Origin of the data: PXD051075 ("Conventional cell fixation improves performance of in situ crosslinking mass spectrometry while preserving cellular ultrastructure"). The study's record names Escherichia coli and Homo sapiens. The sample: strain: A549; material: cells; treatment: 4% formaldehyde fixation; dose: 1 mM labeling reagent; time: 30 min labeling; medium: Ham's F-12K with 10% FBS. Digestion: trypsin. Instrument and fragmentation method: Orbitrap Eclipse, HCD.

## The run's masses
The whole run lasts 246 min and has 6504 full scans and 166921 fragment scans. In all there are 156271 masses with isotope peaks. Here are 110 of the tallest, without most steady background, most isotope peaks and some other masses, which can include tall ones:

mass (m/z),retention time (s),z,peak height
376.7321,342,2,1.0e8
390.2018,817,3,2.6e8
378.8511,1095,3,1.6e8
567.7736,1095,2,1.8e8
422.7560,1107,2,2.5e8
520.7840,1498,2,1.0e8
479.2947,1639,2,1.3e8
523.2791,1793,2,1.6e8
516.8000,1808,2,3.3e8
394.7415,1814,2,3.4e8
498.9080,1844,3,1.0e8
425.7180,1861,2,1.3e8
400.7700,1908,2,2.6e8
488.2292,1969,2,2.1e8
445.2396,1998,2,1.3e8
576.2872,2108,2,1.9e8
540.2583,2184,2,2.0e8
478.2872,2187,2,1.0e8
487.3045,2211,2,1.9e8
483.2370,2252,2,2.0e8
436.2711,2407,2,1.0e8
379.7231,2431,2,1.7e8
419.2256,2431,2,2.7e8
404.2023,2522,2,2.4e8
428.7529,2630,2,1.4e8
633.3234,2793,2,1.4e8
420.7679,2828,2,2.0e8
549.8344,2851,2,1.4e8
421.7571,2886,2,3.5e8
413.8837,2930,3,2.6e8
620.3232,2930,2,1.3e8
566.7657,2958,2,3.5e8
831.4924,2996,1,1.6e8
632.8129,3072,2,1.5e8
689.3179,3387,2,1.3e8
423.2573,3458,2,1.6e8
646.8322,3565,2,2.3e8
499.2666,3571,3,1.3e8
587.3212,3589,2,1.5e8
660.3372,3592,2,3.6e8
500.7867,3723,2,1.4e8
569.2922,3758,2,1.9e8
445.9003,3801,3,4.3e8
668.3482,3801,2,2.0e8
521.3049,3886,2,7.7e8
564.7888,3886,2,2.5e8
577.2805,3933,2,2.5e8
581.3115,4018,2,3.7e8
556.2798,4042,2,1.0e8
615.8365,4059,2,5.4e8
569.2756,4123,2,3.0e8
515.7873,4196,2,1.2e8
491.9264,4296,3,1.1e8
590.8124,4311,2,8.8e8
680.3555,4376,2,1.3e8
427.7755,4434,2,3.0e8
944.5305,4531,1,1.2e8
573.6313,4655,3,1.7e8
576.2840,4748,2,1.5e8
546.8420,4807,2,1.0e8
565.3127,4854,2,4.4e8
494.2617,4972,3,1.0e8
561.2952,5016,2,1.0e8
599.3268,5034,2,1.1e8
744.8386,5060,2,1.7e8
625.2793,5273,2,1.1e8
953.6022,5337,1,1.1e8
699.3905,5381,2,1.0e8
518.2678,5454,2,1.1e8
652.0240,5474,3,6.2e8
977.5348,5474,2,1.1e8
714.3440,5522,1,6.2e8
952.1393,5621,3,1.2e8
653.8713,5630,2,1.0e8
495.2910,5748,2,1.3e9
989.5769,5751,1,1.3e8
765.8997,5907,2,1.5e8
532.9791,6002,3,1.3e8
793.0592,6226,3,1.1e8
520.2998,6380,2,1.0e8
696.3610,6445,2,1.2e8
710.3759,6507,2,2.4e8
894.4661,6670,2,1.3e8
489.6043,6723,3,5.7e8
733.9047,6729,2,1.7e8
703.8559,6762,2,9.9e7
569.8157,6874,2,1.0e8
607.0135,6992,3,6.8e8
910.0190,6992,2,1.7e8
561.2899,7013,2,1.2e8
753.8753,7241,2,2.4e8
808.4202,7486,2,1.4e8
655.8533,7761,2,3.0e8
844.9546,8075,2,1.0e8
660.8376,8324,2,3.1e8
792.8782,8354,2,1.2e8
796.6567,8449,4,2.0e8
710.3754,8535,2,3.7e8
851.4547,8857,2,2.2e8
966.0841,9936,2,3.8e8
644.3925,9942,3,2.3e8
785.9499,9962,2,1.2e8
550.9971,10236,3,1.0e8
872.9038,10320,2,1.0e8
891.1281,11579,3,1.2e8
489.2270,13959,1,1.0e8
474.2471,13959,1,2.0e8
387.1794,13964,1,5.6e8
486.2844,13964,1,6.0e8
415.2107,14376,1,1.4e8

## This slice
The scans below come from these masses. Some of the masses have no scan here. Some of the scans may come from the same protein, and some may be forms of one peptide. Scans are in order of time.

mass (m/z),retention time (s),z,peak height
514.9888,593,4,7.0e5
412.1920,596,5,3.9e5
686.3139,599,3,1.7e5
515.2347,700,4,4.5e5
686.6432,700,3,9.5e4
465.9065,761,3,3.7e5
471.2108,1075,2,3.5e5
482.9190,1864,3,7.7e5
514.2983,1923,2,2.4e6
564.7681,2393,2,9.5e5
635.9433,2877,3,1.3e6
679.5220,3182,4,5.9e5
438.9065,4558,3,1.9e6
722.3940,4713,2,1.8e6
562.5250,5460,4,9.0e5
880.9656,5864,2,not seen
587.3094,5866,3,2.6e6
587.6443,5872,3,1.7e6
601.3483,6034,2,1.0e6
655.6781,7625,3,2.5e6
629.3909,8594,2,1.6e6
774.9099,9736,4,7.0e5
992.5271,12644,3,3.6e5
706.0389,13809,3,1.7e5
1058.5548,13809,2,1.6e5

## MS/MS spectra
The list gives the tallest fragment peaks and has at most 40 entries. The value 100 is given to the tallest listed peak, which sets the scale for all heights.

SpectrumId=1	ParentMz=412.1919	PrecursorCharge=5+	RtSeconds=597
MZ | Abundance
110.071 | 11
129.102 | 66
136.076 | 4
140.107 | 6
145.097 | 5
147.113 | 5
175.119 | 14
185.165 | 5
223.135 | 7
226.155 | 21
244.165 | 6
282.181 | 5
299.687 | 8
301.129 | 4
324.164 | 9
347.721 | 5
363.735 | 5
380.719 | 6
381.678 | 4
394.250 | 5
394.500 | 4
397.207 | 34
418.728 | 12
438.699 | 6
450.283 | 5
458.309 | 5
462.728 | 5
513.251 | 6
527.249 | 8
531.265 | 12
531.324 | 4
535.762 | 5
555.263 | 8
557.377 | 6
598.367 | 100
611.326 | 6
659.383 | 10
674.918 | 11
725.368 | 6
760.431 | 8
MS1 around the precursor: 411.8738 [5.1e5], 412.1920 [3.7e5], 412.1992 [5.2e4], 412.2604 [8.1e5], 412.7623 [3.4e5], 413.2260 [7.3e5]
ID: GPRPGRGDMEQNDSDNRR
Assignment confidence: 0.90
Also possible: nothing close
Source protein: Ras GTPase-activating protein-binding protein 2 (G3BP2, Q9UN86)
Fragment ions: 175.119 [y1], 223.135 [y3++], 324.164 [y5++], 381.678 [y6++], 397.207 [b8++], 438.699 [y7++], 462.728 [b9++], 527.249 [b10++]

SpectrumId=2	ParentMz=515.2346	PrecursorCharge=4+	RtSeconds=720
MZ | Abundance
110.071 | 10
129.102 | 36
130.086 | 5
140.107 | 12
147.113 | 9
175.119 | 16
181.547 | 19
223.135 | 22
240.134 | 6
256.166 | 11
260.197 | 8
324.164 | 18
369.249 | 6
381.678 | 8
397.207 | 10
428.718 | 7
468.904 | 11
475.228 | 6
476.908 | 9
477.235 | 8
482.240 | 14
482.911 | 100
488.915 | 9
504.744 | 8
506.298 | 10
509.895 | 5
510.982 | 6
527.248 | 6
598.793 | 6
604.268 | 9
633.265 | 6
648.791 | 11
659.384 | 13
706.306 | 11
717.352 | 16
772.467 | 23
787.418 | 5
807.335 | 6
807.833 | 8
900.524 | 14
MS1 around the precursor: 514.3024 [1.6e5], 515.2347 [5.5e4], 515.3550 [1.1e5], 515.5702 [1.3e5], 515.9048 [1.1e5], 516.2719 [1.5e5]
Relative to scan 1, this peptide measures about 0.99 Da heavier. The peaks in common include that scan's b8++, b10++, y1, y3++, y5++ and y6++.
ID: GPRPGRGDMEQN(deam)DSDNRR
Assignment confidence: 0.85
Also possible: nothing close
Source protein: Ras GTPase-activating protein-binding protein 2 (G3BP2, Q9UN86)
Fragment ions: 175.119 [y1], 223.135 [y3++], 324.164 [y5++], 381.678 [y6++], 397.207 [b8++], 510.982 [precursor-NH3++++], 527.248 [b10++], 633.265 [y10++], 648.791 [b12++], 706.306 [b13++], 807.335 [b15++], 807.833 [b15++ isotope]

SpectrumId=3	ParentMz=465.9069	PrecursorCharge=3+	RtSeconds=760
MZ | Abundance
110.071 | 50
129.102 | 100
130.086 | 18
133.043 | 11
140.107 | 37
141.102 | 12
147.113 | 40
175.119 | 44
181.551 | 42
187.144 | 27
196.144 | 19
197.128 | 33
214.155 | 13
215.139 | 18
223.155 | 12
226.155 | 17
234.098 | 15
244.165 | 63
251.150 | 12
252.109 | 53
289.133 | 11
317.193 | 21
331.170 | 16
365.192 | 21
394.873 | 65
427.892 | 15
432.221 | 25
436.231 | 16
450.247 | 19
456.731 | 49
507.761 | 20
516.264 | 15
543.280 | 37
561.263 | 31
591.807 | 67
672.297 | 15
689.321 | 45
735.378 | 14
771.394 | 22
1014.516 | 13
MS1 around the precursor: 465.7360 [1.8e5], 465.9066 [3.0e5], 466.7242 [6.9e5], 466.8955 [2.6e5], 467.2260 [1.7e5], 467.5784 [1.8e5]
ID: GGHIAK(prop)DC(cam)KEPK
Assignment confidence: 0.80
Also possible: GGHIAKDC(cam)K(prop)EPK (0.05)
Source protein: CCHC-type zinc finger nucleic acid binding protein (CNBP, P62633)
Fragment ions for the leading candidate: 110.071 [Imm-H], 129.102 [y1-H2O], 130.086 [y1-NH3], 133.043 [Imm-C(cam)], 147.113 [y1], 226.155 [y2-H2O], 234.098 [b3-H2O], 244.165 [y2], 252.109 [b3], 331.170 [y5++], 365.192 [b4], 427.892 [y10+++], 436.231 [b5], 516.264 [y8++], 735.378 [b7]

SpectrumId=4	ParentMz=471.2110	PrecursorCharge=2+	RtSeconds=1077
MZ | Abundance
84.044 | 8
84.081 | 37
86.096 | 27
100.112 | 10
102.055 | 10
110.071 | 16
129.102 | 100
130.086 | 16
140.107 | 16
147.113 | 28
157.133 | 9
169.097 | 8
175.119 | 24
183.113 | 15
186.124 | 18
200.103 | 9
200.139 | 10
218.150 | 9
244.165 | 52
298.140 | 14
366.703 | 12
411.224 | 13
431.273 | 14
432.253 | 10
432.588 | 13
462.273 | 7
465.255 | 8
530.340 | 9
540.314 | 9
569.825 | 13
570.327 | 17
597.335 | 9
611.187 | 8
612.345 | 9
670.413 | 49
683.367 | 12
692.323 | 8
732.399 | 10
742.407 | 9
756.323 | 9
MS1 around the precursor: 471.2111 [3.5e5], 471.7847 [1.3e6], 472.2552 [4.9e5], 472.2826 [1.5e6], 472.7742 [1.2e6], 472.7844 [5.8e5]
ID: C(pyrocam)GESGHLAK
Assignment confidence: 0.70
Also possible: nothing close
Source protein: CCHC-type zinc finger nucleic acid binding protein (CNBP, P62633), if the peptide is right
Fragment ions: 84.044 [Imm-E-H2O], 84.081 [Imm-K-NH3], 86.096 [Imm-L/I], 102.055 [Imm-E], 110.071 [Imm-H], 129.102 [y1-H2O], 130.086 [y1-NH3], 147.113 [y1], 200.139 [y2-H2O], 218.150 [y2], 611.187 [b6], 612.345 [y6]

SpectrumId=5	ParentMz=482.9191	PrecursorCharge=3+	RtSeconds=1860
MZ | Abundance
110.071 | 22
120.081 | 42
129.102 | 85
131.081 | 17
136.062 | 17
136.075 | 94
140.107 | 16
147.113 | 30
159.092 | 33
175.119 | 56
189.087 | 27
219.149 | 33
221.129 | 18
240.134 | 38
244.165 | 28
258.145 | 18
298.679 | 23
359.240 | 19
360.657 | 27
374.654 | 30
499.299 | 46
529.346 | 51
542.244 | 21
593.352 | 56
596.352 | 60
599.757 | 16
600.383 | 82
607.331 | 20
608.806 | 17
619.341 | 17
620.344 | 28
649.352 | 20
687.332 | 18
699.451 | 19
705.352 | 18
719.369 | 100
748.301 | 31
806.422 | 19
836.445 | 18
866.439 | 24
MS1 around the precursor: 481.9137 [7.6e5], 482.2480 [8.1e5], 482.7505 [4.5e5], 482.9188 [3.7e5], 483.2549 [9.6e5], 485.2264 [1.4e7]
ID: SEQHEHVAGLLAR
Assignment confidence: 0.90
Also possible: nothing close
Source protein: Death-associated protein kinase 1 (DAPK1, P53355)
Fragment ions: 110.071 [Imm-H], 175.119 [y1], 189.087 [a2], 359.240 [y3], 374.654 [b6++], 529.346 [y5], 600.383 [y6], 607.331 [y11-NH3++], 699.451 [y7], 748.301 [b6]

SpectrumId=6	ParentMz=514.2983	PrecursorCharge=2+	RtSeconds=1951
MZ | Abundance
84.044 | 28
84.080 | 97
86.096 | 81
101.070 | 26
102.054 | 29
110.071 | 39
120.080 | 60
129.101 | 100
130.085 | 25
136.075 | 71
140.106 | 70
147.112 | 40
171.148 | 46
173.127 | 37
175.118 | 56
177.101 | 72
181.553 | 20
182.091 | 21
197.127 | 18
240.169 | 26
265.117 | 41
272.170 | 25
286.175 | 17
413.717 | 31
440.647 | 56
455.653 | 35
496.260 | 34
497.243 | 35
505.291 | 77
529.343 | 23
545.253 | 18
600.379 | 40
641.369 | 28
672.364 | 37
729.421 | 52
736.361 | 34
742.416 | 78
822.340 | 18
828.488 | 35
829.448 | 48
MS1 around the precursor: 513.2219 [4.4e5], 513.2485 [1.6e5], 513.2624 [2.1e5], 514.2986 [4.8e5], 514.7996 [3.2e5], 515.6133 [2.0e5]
ID: QAVEAAK(prop)VR
Assignment confidence: 0.90
Also possible: nothing close
Source protein: Small ribosomal subunit protein mS22 (MRPS22, P82650)
Fragment ions: 84.044 [Imm-E-H2O], 101.070 [a1], 102.054 [Imm-E], 175.118 [y1], 182.091 [b2-H2O], 505.291 [precursor-H2O++], 529.343 [y4], 600.379 [y5], 729.421 [y6], 828.488 [y7]

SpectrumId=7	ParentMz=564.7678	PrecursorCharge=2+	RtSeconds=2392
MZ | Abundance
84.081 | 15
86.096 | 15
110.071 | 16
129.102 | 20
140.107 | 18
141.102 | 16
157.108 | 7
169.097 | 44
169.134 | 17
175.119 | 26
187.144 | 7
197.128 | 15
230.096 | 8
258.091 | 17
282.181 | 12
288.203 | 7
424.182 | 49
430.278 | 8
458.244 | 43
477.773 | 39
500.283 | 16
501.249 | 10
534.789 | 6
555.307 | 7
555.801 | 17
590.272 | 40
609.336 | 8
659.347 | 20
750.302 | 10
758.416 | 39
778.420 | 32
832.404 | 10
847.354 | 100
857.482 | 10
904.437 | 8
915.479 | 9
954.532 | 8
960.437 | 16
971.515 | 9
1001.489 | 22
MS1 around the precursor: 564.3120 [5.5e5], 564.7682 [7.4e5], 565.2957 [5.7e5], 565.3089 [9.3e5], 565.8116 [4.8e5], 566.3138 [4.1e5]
ID: APLPC(cam)PTC(cam)GR
Assignment confidence: 0.99
Also possible: nothing close
Source protein: Zinc finger protein 579 (ZNF579, Q8NAF0)
Fragment ions: 86.096 [Imm-L/I], 141.102 [a2], 157.108 [y1-H2O], 169.097 [b2], 175.119 [y1], 230.096 [internal-PC(cam)-CO], 258.091 [internal-PC(cam)], 282.181 [b3], 424.182 [y7++], 590.272 [y5], 750.302 [y6], 847.354 [y7], 960.437 [y8]

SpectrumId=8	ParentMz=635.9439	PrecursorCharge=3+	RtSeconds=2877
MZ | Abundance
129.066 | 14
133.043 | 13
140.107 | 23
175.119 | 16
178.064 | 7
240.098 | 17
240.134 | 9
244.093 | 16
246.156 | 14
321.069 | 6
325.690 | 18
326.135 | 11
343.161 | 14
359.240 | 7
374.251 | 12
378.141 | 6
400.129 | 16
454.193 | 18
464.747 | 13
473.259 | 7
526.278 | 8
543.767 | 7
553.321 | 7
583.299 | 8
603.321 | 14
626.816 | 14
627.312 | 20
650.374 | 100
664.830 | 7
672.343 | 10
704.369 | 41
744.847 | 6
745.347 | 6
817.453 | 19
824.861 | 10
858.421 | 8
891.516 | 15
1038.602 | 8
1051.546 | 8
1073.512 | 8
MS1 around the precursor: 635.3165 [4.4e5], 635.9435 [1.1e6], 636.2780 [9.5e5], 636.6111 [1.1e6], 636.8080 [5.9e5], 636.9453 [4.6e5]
ID: EQC(cam)C(cam)YNC(cam)GK(prop)PGHLAR
Assignment confidence: 0.90
Also possible: nothing close
Source protein: CCHC-type zinc finger nucleic acid binding protein (CNBP, P62633)
Fragment ions: 133.043 [Imm-C(cam)], 175.119 [y1], 240.098 [b2-H2O], 246.156 [y2], 321.069 [internal-C(cam)C(cam)], 325.690 [y6++], 359.240 [y3], 400.129 [b3-H2O], 526.278 [y9++], 553.321 [y5], 583.299 [y10++], 650.374 [y6], 664.830 [y11++], 744.847 [y12++], 745.347 [y12++ isotope], 824.861 [y13++], 891.516 [y8], 1051.546 [y9]

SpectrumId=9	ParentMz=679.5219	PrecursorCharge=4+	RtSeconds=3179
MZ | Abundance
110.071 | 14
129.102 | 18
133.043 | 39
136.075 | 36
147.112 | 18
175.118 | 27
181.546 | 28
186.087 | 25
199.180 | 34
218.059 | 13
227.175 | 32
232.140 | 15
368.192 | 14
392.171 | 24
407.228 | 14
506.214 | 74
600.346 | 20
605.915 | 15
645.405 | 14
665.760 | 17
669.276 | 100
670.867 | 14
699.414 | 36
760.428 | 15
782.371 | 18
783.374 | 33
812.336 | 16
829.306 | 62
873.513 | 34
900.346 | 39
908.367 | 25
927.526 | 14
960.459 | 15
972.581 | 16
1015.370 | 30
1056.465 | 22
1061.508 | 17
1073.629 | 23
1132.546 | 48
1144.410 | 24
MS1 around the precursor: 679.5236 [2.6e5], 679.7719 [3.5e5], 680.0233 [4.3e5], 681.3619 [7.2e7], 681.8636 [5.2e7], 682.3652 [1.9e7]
ID: C(cam)GESGHLAKDC(cam)DLQEDAC(cam)YNC(cam)GR
Assignment confidence: 0.99
Also possible: nothing close
Source protein: CCHC-type zinc finger nucleic acid binding protein (CNBP, P62633)
Fragment ions: 110.071 [Imm-H], 133.043 [a1], 136.075 [Imm-Y], 175.118 [y1], 218.059 [b2], 232.140 [y2], 392.171 [y3], 506.214 [y4], 605.915 [b16+++], 665.760 [b12++], 669.276 [y5], 812.336 [b8], 829.306 [y6], 900.346 [y7], 908.367 [b16++], 1015.370 [y8], 1144.410 [y9]
Likely co-fragmented peptide: ANVTVLDTQIRK [z=2] - 147.112 [y1], 186.087 [b2], 645.405 [y5], 760.428 [y6], 873.513 [y7], 972.581 [y8], 1073.629 [y9]

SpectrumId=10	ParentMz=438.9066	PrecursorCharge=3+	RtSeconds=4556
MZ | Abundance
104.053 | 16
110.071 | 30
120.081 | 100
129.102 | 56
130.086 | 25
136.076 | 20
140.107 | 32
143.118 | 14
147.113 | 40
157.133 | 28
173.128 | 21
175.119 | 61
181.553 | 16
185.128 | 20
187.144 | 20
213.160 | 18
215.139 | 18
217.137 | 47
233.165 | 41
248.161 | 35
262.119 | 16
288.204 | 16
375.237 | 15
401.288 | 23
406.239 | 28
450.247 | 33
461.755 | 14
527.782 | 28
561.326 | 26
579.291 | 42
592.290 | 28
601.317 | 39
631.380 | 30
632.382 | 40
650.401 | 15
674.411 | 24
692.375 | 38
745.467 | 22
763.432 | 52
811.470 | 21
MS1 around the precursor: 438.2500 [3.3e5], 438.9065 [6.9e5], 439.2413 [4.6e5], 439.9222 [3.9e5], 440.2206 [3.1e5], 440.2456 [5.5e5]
ID: LFNEHIEALTK
Assignment confidence: 0.99
Also possible: nothing close
Source protein: Transcription elongation regulator 1 (TCERG1, O14776)
Fragment ions: 110.071 [Imm-H], 120.081 [Imm-F], 129.102 [y1-H2O], 130.086 [y1-NH3], 147.113 [y1], 233.165 [a2], 248.161 [y2], 406.239 [y7++], 461.755 [y8-H2O++], 527.782 [y9++], 561.326 [y5], 601.317 [y10++], 674.411 [y6], 811.470 [y7]

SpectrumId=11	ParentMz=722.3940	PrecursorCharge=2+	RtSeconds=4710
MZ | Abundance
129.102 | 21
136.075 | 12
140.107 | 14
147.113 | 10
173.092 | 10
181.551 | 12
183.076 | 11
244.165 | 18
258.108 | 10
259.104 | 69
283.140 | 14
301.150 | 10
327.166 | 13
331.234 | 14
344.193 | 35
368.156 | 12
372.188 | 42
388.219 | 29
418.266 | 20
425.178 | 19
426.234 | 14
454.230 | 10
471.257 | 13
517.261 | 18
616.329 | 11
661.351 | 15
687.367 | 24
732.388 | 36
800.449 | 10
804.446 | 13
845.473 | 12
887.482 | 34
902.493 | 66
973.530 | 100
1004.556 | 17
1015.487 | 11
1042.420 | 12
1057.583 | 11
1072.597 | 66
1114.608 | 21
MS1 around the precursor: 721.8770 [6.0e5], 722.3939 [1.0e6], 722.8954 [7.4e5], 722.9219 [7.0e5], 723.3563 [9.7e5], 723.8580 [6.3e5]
ID: SGNIVAGIANESK(prop)K
Assignment confidence: 0.90
Also possible: nothing close
Source protein: GMP synthase [glutamine-hydrolyzing] (GMPS, P49915)
Fragment ions: 129.102 [y1-H2O], 147.113 [y1], 259.104 [b3], 331.234 [y2], 344.193 [a4], 372.188 [b4], 418.266 [y3], 454.230 [b5-NH3], 471.257 [b5], 661.351 [y5], 732.388 [y6], 845.473 [y7], 902.493 [y8], 973.530 [y9], 1072.597 [y10]

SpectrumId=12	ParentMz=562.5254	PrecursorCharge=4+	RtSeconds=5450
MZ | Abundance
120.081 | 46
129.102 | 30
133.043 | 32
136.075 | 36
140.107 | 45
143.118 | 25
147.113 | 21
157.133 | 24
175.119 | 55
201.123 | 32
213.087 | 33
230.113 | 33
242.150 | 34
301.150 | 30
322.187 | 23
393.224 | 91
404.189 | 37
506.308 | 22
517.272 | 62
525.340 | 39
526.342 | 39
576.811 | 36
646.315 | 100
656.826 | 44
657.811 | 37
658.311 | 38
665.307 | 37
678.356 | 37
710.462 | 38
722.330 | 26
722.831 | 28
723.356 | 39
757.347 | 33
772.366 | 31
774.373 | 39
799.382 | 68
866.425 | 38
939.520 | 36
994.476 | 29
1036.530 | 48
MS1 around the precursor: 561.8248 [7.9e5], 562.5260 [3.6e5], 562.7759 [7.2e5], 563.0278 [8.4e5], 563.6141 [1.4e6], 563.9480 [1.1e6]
ID: LVHSTDRPFVC(cam)PDC(cam)GLAFR
Assignment confidence: 0.90
Also possible: nothing close
Source protein: Zinc finger protein 579 (ZNF579, Q8NAF0)
Fragment ions: 120.081 [Imm-F], 133.043 [Imm-C(cam)], 175.119 [y1], 242.150 [internal-GLA], 322.187 [y2], 393.224 [y3], 506.308 [y4], 576.811 [b10++], 656.826 [b11++], 723.356 [y6], 1036.530 [b9-NH3]

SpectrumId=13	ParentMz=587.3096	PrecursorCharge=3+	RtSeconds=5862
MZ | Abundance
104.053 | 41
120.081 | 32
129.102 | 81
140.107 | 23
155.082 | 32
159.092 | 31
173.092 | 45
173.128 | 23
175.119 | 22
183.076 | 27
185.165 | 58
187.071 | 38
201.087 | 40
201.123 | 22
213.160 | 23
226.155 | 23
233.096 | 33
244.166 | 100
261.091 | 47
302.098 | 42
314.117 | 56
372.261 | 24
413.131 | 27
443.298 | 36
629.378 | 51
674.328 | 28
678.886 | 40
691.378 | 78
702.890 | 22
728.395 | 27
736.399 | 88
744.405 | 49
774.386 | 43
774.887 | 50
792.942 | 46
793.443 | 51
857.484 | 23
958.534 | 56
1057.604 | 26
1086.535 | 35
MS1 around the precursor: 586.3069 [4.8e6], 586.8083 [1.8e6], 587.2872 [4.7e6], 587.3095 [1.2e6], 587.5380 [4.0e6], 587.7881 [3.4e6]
ID: VLSLNFSEC(cam)HTK(prop)IR
Assignment confidence: 0.35
Also possible: nothing close
Source protein: Ras GTPase-activating protein-binding protein 2 (G3BP2, Q9UN86), if the peptide is right
Fragment ions: 120.081 [Imm-F], 175.119 [y1], 185.165 [a2], 213.160 [b2], 674.328 [y10++], 774.386 [y12++], 774.887 [y12++ isotope], 1086.535 [y8]

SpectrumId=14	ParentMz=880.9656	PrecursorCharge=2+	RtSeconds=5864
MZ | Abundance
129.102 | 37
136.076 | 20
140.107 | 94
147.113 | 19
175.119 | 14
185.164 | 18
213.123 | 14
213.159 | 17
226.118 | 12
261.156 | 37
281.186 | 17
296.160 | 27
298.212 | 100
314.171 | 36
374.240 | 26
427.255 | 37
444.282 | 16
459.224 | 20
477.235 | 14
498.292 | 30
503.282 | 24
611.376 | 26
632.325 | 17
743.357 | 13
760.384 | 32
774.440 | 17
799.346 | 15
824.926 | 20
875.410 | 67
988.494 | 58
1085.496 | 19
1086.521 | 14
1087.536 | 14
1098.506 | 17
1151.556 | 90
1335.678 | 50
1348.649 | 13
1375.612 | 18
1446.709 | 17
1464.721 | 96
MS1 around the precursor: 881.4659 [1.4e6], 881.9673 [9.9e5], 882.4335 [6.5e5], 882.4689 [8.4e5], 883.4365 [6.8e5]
ID: KDVDDATLSRLELER via the M+1 peak
Assignment confidence: 0.25
Also possible: VLSLNFSEC(cam)HTK(prop)IR via the M+1 peak (0.15)
Fragment ions for the leading candidate: 175.119 [y1], 226.118 [b2-H2O]

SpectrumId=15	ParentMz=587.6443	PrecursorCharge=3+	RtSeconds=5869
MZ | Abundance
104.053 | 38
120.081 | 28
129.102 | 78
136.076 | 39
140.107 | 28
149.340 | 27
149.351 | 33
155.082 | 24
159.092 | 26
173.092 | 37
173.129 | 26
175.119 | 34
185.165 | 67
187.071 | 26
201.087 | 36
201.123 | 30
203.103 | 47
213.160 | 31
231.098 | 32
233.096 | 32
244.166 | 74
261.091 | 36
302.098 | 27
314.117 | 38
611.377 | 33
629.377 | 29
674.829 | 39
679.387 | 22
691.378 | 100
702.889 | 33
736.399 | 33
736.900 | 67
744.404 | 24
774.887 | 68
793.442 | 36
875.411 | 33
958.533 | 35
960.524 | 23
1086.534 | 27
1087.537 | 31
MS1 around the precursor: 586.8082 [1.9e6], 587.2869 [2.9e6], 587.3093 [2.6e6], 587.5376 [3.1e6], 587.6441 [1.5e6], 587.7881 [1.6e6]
ID: VLSLNFSEC(cam)HTK(prop)IR via the M+1 peak
Assignment confidence: 0.35
Also possible: nothing close
Source protein: Ras GTPase-activating protein-binding protein 2 (G3BP2, Q9UN86), if the peptide is right
Fragment ions: 120.081 [Imm-F], 175.119 [y1], 185.165 [a2], 213.160 [b2], 744.404 [b7-NH3], 1086.534 [y8], 1087.537 [y8 isotope]

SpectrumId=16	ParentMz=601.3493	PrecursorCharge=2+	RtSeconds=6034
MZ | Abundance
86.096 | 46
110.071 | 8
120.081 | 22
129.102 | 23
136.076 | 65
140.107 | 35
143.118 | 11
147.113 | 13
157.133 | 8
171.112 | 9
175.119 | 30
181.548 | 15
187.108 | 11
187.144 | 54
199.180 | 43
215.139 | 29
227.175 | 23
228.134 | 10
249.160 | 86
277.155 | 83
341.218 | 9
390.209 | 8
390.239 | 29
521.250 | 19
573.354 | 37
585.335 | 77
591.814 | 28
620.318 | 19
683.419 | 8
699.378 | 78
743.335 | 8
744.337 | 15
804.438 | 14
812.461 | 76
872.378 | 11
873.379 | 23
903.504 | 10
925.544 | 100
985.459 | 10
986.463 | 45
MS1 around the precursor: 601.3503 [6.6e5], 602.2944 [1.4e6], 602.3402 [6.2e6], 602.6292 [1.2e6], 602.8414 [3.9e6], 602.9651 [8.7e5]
ID: YLLLNPK(prop)ER
Assignment confidence: 0.85
Also possible: YLLLLAAGDPR (0.05)
Source protein: Transcription elongation regulator 1 (TCERG1, O14776)
Fragment ions for the leading candidate: 86.096 [Imm-L/I], 136.076 [Imm-Y], 175.119 [y1], 199.180 [internal-LL-CO], 227.175 [internal-LL], 228.134 [internal-LN], 249.160 [a2], 277.155 [b2], 341.218 [internal-LLN], 390.239 [b3], 585.335 [y4], 699.378 [y5], 812.461 [y6], 925.544 [y7]

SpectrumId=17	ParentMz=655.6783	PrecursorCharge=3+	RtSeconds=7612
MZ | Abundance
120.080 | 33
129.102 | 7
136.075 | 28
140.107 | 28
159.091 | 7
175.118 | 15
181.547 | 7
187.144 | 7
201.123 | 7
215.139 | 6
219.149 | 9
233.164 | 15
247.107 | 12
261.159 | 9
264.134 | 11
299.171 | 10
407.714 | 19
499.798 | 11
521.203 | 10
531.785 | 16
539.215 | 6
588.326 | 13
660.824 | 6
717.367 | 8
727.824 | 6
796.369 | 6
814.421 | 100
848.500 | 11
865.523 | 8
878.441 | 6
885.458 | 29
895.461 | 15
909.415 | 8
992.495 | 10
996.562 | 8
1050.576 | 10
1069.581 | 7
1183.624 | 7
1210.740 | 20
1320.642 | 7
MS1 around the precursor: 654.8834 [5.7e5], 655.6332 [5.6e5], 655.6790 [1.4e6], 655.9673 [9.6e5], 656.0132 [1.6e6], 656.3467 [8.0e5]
ID: QYYTLLNK(prop)APEYLHR
Assignment confidence: 0.90
Also possible: nothing close
Source protein: Ras GTPase-activating protein-binding protein 2 (G3BP2, Q9UN86)
Fragment ions: 136.075 [Imm-Y], 175.118 [y1], 187.144 [internal-TL-CO], 215.139 [internal-TL], 264.134 [a2], 299.171 [internal-NK(prop)], 407.714 [y6++], 531.785 [b8-H2O++], 539.215 [b4-NH3], 588.326 [y4], 717.367 [y5], 814.421 [y6], 878.441 [b7-H2O], 885.458 [y7], 1069.581 [y8], 1183.624 [y9]

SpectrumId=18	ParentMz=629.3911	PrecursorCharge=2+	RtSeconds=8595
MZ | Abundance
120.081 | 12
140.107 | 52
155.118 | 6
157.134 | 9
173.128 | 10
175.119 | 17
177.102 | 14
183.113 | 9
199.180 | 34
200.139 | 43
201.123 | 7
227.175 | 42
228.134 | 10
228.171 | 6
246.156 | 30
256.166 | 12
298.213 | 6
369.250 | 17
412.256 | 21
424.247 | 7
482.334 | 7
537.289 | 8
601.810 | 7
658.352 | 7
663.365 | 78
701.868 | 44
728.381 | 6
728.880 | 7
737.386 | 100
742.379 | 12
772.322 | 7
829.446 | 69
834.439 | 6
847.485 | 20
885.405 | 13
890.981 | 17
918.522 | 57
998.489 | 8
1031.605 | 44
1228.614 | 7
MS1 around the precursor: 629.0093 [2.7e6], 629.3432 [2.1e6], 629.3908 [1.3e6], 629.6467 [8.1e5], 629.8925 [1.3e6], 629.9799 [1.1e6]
ID: ILIAK(prop)PIMFR
Assignment confidence: 0.90
Also possible: nothing close
Source protein: Ras GTPase-activating protein-binding protein 2 (G3BP2, Q9UN86)
Fragment ions: 120.081 [Imm-F], 175.119 [y1], 199.180 [a2], 227.175 [b2], 298.213 [b5++], 369.250 [internal-IAK(prop)], 424.247 [y6++], 482.334 [internal-LIAK(prop)], 663.365 [y5], 847.485 [y6], 918.522 [y7], 1031.605 [y8]

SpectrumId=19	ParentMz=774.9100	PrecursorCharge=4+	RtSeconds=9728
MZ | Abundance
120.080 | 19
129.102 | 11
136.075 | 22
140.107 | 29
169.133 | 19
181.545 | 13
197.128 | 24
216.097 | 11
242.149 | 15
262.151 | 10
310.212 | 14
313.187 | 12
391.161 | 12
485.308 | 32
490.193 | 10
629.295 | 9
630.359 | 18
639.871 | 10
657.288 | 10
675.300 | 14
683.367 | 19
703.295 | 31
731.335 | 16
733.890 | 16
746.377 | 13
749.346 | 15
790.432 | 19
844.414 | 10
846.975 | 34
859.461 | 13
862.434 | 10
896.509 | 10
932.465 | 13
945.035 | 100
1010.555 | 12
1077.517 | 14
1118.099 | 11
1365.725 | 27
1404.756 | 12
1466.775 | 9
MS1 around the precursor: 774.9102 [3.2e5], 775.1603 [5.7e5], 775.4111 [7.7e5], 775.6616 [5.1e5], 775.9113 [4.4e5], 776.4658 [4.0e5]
ID: ESGYAGK(prop)ISQMPVILTPLHFDRDPLQK
Assignment confidence: 0.40
Also possible: nothing close
Source protein: GMP synthase [glutamine-hydrolyzing] (GMPS, P49915), if the peptide is right
Fragment ions: 120.080 [Imm-F], 129.102 [y1-H2O], 136.075 [Imm-Y], 169.133 [internal-PV-CO], 197.128 [internal-PV], 216.097 [internal-SQ], 242.149 [internal-GK(prop)], 310.212 [internal-PVI], 313.187 [internal-AGK(prop)], 485.308 [y4], 490.193 [b5-H2O], 630.359 [y16+++], 683.367 [y11++], 731.335 [b7-H2O], 733.890 [y12++], 749.346 [b7], 790.432 [y13++], 844.414 [b8-H2O], 846.975 [y14++], 862.434 [b8], 896.509 [y15++], 945.035 [y16++], 1010.555 [y17++], 1077.517 [b10], 1118.099 [y19++], 1365.725 [y11], 1466.775 [y12]

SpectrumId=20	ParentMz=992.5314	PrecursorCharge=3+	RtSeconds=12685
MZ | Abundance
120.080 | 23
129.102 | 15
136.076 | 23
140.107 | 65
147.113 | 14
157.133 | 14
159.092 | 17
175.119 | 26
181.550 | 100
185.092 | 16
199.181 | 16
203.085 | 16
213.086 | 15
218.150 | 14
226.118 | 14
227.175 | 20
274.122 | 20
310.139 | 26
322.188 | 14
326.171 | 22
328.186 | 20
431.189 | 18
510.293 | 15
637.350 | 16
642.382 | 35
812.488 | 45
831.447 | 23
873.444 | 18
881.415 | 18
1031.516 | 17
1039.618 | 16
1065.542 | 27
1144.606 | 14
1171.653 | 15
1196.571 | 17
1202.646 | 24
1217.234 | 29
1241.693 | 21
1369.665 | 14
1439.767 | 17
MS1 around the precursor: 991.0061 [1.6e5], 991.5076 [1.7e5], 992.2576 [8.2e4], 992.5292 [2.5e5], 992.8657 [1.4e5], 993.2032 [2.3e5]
ID: LLDPPDPLGKDWC(cam)LLAMNLGLPDLVAK via the M+1 peak
Assignment confidence: 0.90
Also possible: nothing close
Source protein: Death-associated protein kinase 1 (DAPK1, P53355)
Fragment ions: 129.102 [y1-H2O], 147.113 [y1], 159.092 [Imm-W], 199.181 [a2], 218.150 [y2], 227.175 [b2], 310.139 [internal-DPP], 326.171 [internal-LDP], 328.186 [internal-DLV], 642.382 [y6], 812.488 [y8], 1039.618 [y10], 1241.693 [y12]

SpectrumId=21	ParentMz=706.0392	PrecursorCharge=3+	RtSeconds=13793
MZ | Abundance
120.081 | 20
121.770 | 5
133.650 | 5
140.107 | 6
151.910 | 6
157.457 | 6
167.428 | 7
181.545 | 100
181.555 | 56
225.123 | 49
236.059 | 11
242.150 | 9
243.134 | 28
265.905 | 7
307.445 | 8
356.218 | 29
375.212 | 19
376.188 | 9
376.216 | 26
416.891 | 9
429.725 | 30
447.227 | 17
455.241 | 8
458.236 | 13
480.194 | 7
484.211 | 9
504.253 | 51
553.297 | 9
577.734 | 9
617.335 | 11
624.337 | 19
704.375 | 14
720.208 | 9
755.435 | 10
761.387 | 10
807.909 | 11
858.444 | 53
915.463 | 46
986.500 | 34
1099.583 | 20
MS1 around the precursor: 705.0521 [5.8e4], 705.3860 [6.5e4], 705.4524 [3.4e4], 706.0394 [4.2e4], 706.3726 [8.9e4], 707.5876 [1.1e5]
ID: (ac)-SLLQSALDFLAGPGSLGGASGR
Assignment confidence: 0.99
Also possible: nothing close
Source protein: Cyclin-G-associated kinase (GAK, O14976)
Fragment ions: 120.081 [Imm-F], 225.123 [b2-H2O], 242.150 [internal-LQ], 243.134 [b2], 356.218 [b3], 376.188 [internal-LDF], 429.725 [y10++], 447.227 [y5], 458.236 [y11++], 504.253 [y6], 553.297 [b5-H2O], 617.335 [y7], 624.337 [b6-H2O], 704.375 [y8], 755.435 [b7], 761.387 [y9], 807.909 [y18-H2O++], 858.444 [y10], 915.463 [y11], 986.500 [y12], 1099.583 [y13]

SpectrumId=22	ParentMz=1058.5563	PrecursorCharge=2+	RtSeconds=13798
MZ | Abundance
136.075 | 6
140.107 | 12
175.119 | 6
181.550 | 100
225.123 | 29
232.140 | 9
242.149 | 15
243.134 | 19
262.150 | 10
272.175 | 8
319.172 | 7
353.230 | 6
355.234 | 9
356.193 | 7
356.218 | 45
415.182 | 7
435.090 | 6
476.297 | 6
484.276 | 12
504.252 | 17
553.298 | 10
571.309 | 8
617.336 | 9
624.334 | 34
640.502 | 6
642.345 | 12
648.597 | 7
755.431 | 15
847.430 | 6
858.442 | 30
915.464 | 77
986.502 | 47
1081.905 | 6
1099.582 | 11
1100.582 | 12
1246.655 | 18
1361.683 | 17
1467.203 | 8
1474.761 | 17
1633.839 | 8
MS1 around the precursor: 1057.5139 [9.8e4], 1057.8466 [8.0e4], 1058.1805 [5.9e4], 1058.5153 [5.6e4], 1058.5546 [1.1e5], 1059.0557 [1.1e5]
Same neutral mass as scan 21, at another charge and at about the same time. Shared peaks include that scan's b3, b7, y6, y7, y10, y11, y12 and y13.
ID: (ac)-SLLQSALDFLAGPGSLGGASGR
Assignment confidence: 0.99
Also possible: nothing close
Source protein: Cyclin-G-associated kinase (GAK, O14976)
Fragment ions: 175.119 [y1], 225.123 [b2-H2O], 232.140 [y2], 242.149 [internal-LQ], 243.134 [b2], 319.172 [y3], 355.234 [internal-LLQ], 356.218 [b3], 484.276 [b4], 504.252 [y6], 553.298 [b5-H2O], 571.309 [b5], 617.336 [y7], 624.334 [b6-H2O], 642.345 [b6], 755.431 [b7], 858.442 [y10], 915.464 [y11], 986.502 [y12], 1099.582 [y13], 1100.582 [y13 isotope], 1246.655 [y14], 1361.683 [y15], 1474.761 [y16]

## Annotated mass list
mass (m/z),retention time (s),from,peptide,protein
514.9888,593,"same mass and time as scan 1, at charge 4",GPRPGRGDMEQNDSDNRR,G3BP2
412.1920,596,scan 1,GPRPGRGDMEQNDSDNRR,G3BP2
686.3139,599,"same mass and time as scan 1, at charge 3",GPRPGRGDMEQNDSDNRR,G3BP2
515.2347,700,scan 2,GPRPGRGDMEQN(deam)DSDNRR,G3BP2
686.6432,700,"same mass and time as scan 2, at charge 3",GPRPGRGDMEQN(deam)DSDNRR,G3BP2
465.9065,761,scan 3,GGHIAK(prop)DC(cam)KEPK (site uncertain),CNBP
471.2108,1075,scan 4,C(pyrocam)GESGHLAK (uncertain),"CNBP, if the peptide is right"
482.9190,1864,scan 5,SEQHEHVAGLLAR,DAPK1
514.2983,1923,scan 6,QAVEAAK(prop)VR,MRPS22
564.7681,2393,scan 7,APLPC(cam)PTC(cam)GR,ZNF579
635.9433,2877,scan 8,EQC(cam)C(cam)YNC(cam)GK(prop)PGHLAR,CNBP
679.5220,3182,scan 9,C(cam)GESGHLAKDC(cam)DLQEDAC(cam)YNC(cam)GR,CNBP
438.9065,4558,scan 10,LFNEHIEALTK,TCERG1
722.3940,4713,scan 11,SGNIVAGIANESK(prop)K,GMPS
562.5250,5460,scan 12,LVHSTDRPFVC(cam)PDC(cam)GLAFR,ZNF579
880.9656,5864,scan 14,KDVDDATLSRLELER via the M+1 peak (only a guess),-
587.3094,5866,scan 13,VLSLNFSEC(cam)HTK(prop)IR (only a guess),"G3BP2, if the peptide is right"
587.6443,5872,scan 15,VLSLNFSEC(cam)HTK(prop)IR via the M+1 peak (only a guess),"G3BP2, if the peptide is right"
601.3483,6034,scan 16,YLLLNPK(prop)ER,TCERG1
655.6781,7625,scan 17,QYYTLLNK(prop)APEYLHR,G3BP2
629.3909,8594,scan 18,ILIAK(prop)PIMFR,G3BP2
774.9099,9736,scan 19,ESGYAGK(prop)ISQMPVILTPLHFDRDPLQK (only a guess),"GMPS, if the peptide is right"
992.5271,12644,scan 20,LLDPPDPLGKDWC(cam)LLAMNLGLPDLVAK via the M+1 peak,DAPK1
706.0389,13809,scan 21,(ac)-SLLQSALDFLAGPGSLGGASGR,GAK
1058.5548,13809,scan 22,(ac)-SLLQSALDFLAGPGSLGGASGR,GAK

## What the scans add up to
- Scans 1, 2, 17 and 18: 3 peptides of Ras GTPase-activating protein-binding protein 2 (G3BP2, Q9UN86). These scans cover residues 18-32, 306-323 and 388-397 of its 482 residues. Scans 13 and 15 may belong here too.
- Scans 3, 8 and 9: 3 peptides of CCHC-type zinc finger nucleic acid binding protein (CNBP, P62633). These scans cover residues 57-91 and 95-109 of its 177 residues. Scan 4 may belong here too.
- Scans 5 and 20: 2 peptides of Death-associated protein kinase 1 (DAPK1, P53355). These scans cover residues 652-664 and 1316-1342 of its 1430 residues.
- Scans 7 and 12: 2 peptides of Zinc finger protein 579 (ZNF579, Q8NAF0). These scans cover residues 42-51 and 290-308 of its 562 residues.
- Scans 10 and 16: 2 peptides of Transcription elongation regulator 1 (TCERG1, O14776). These scans cover residues 694-702 and 945-955 of its 1098 residues.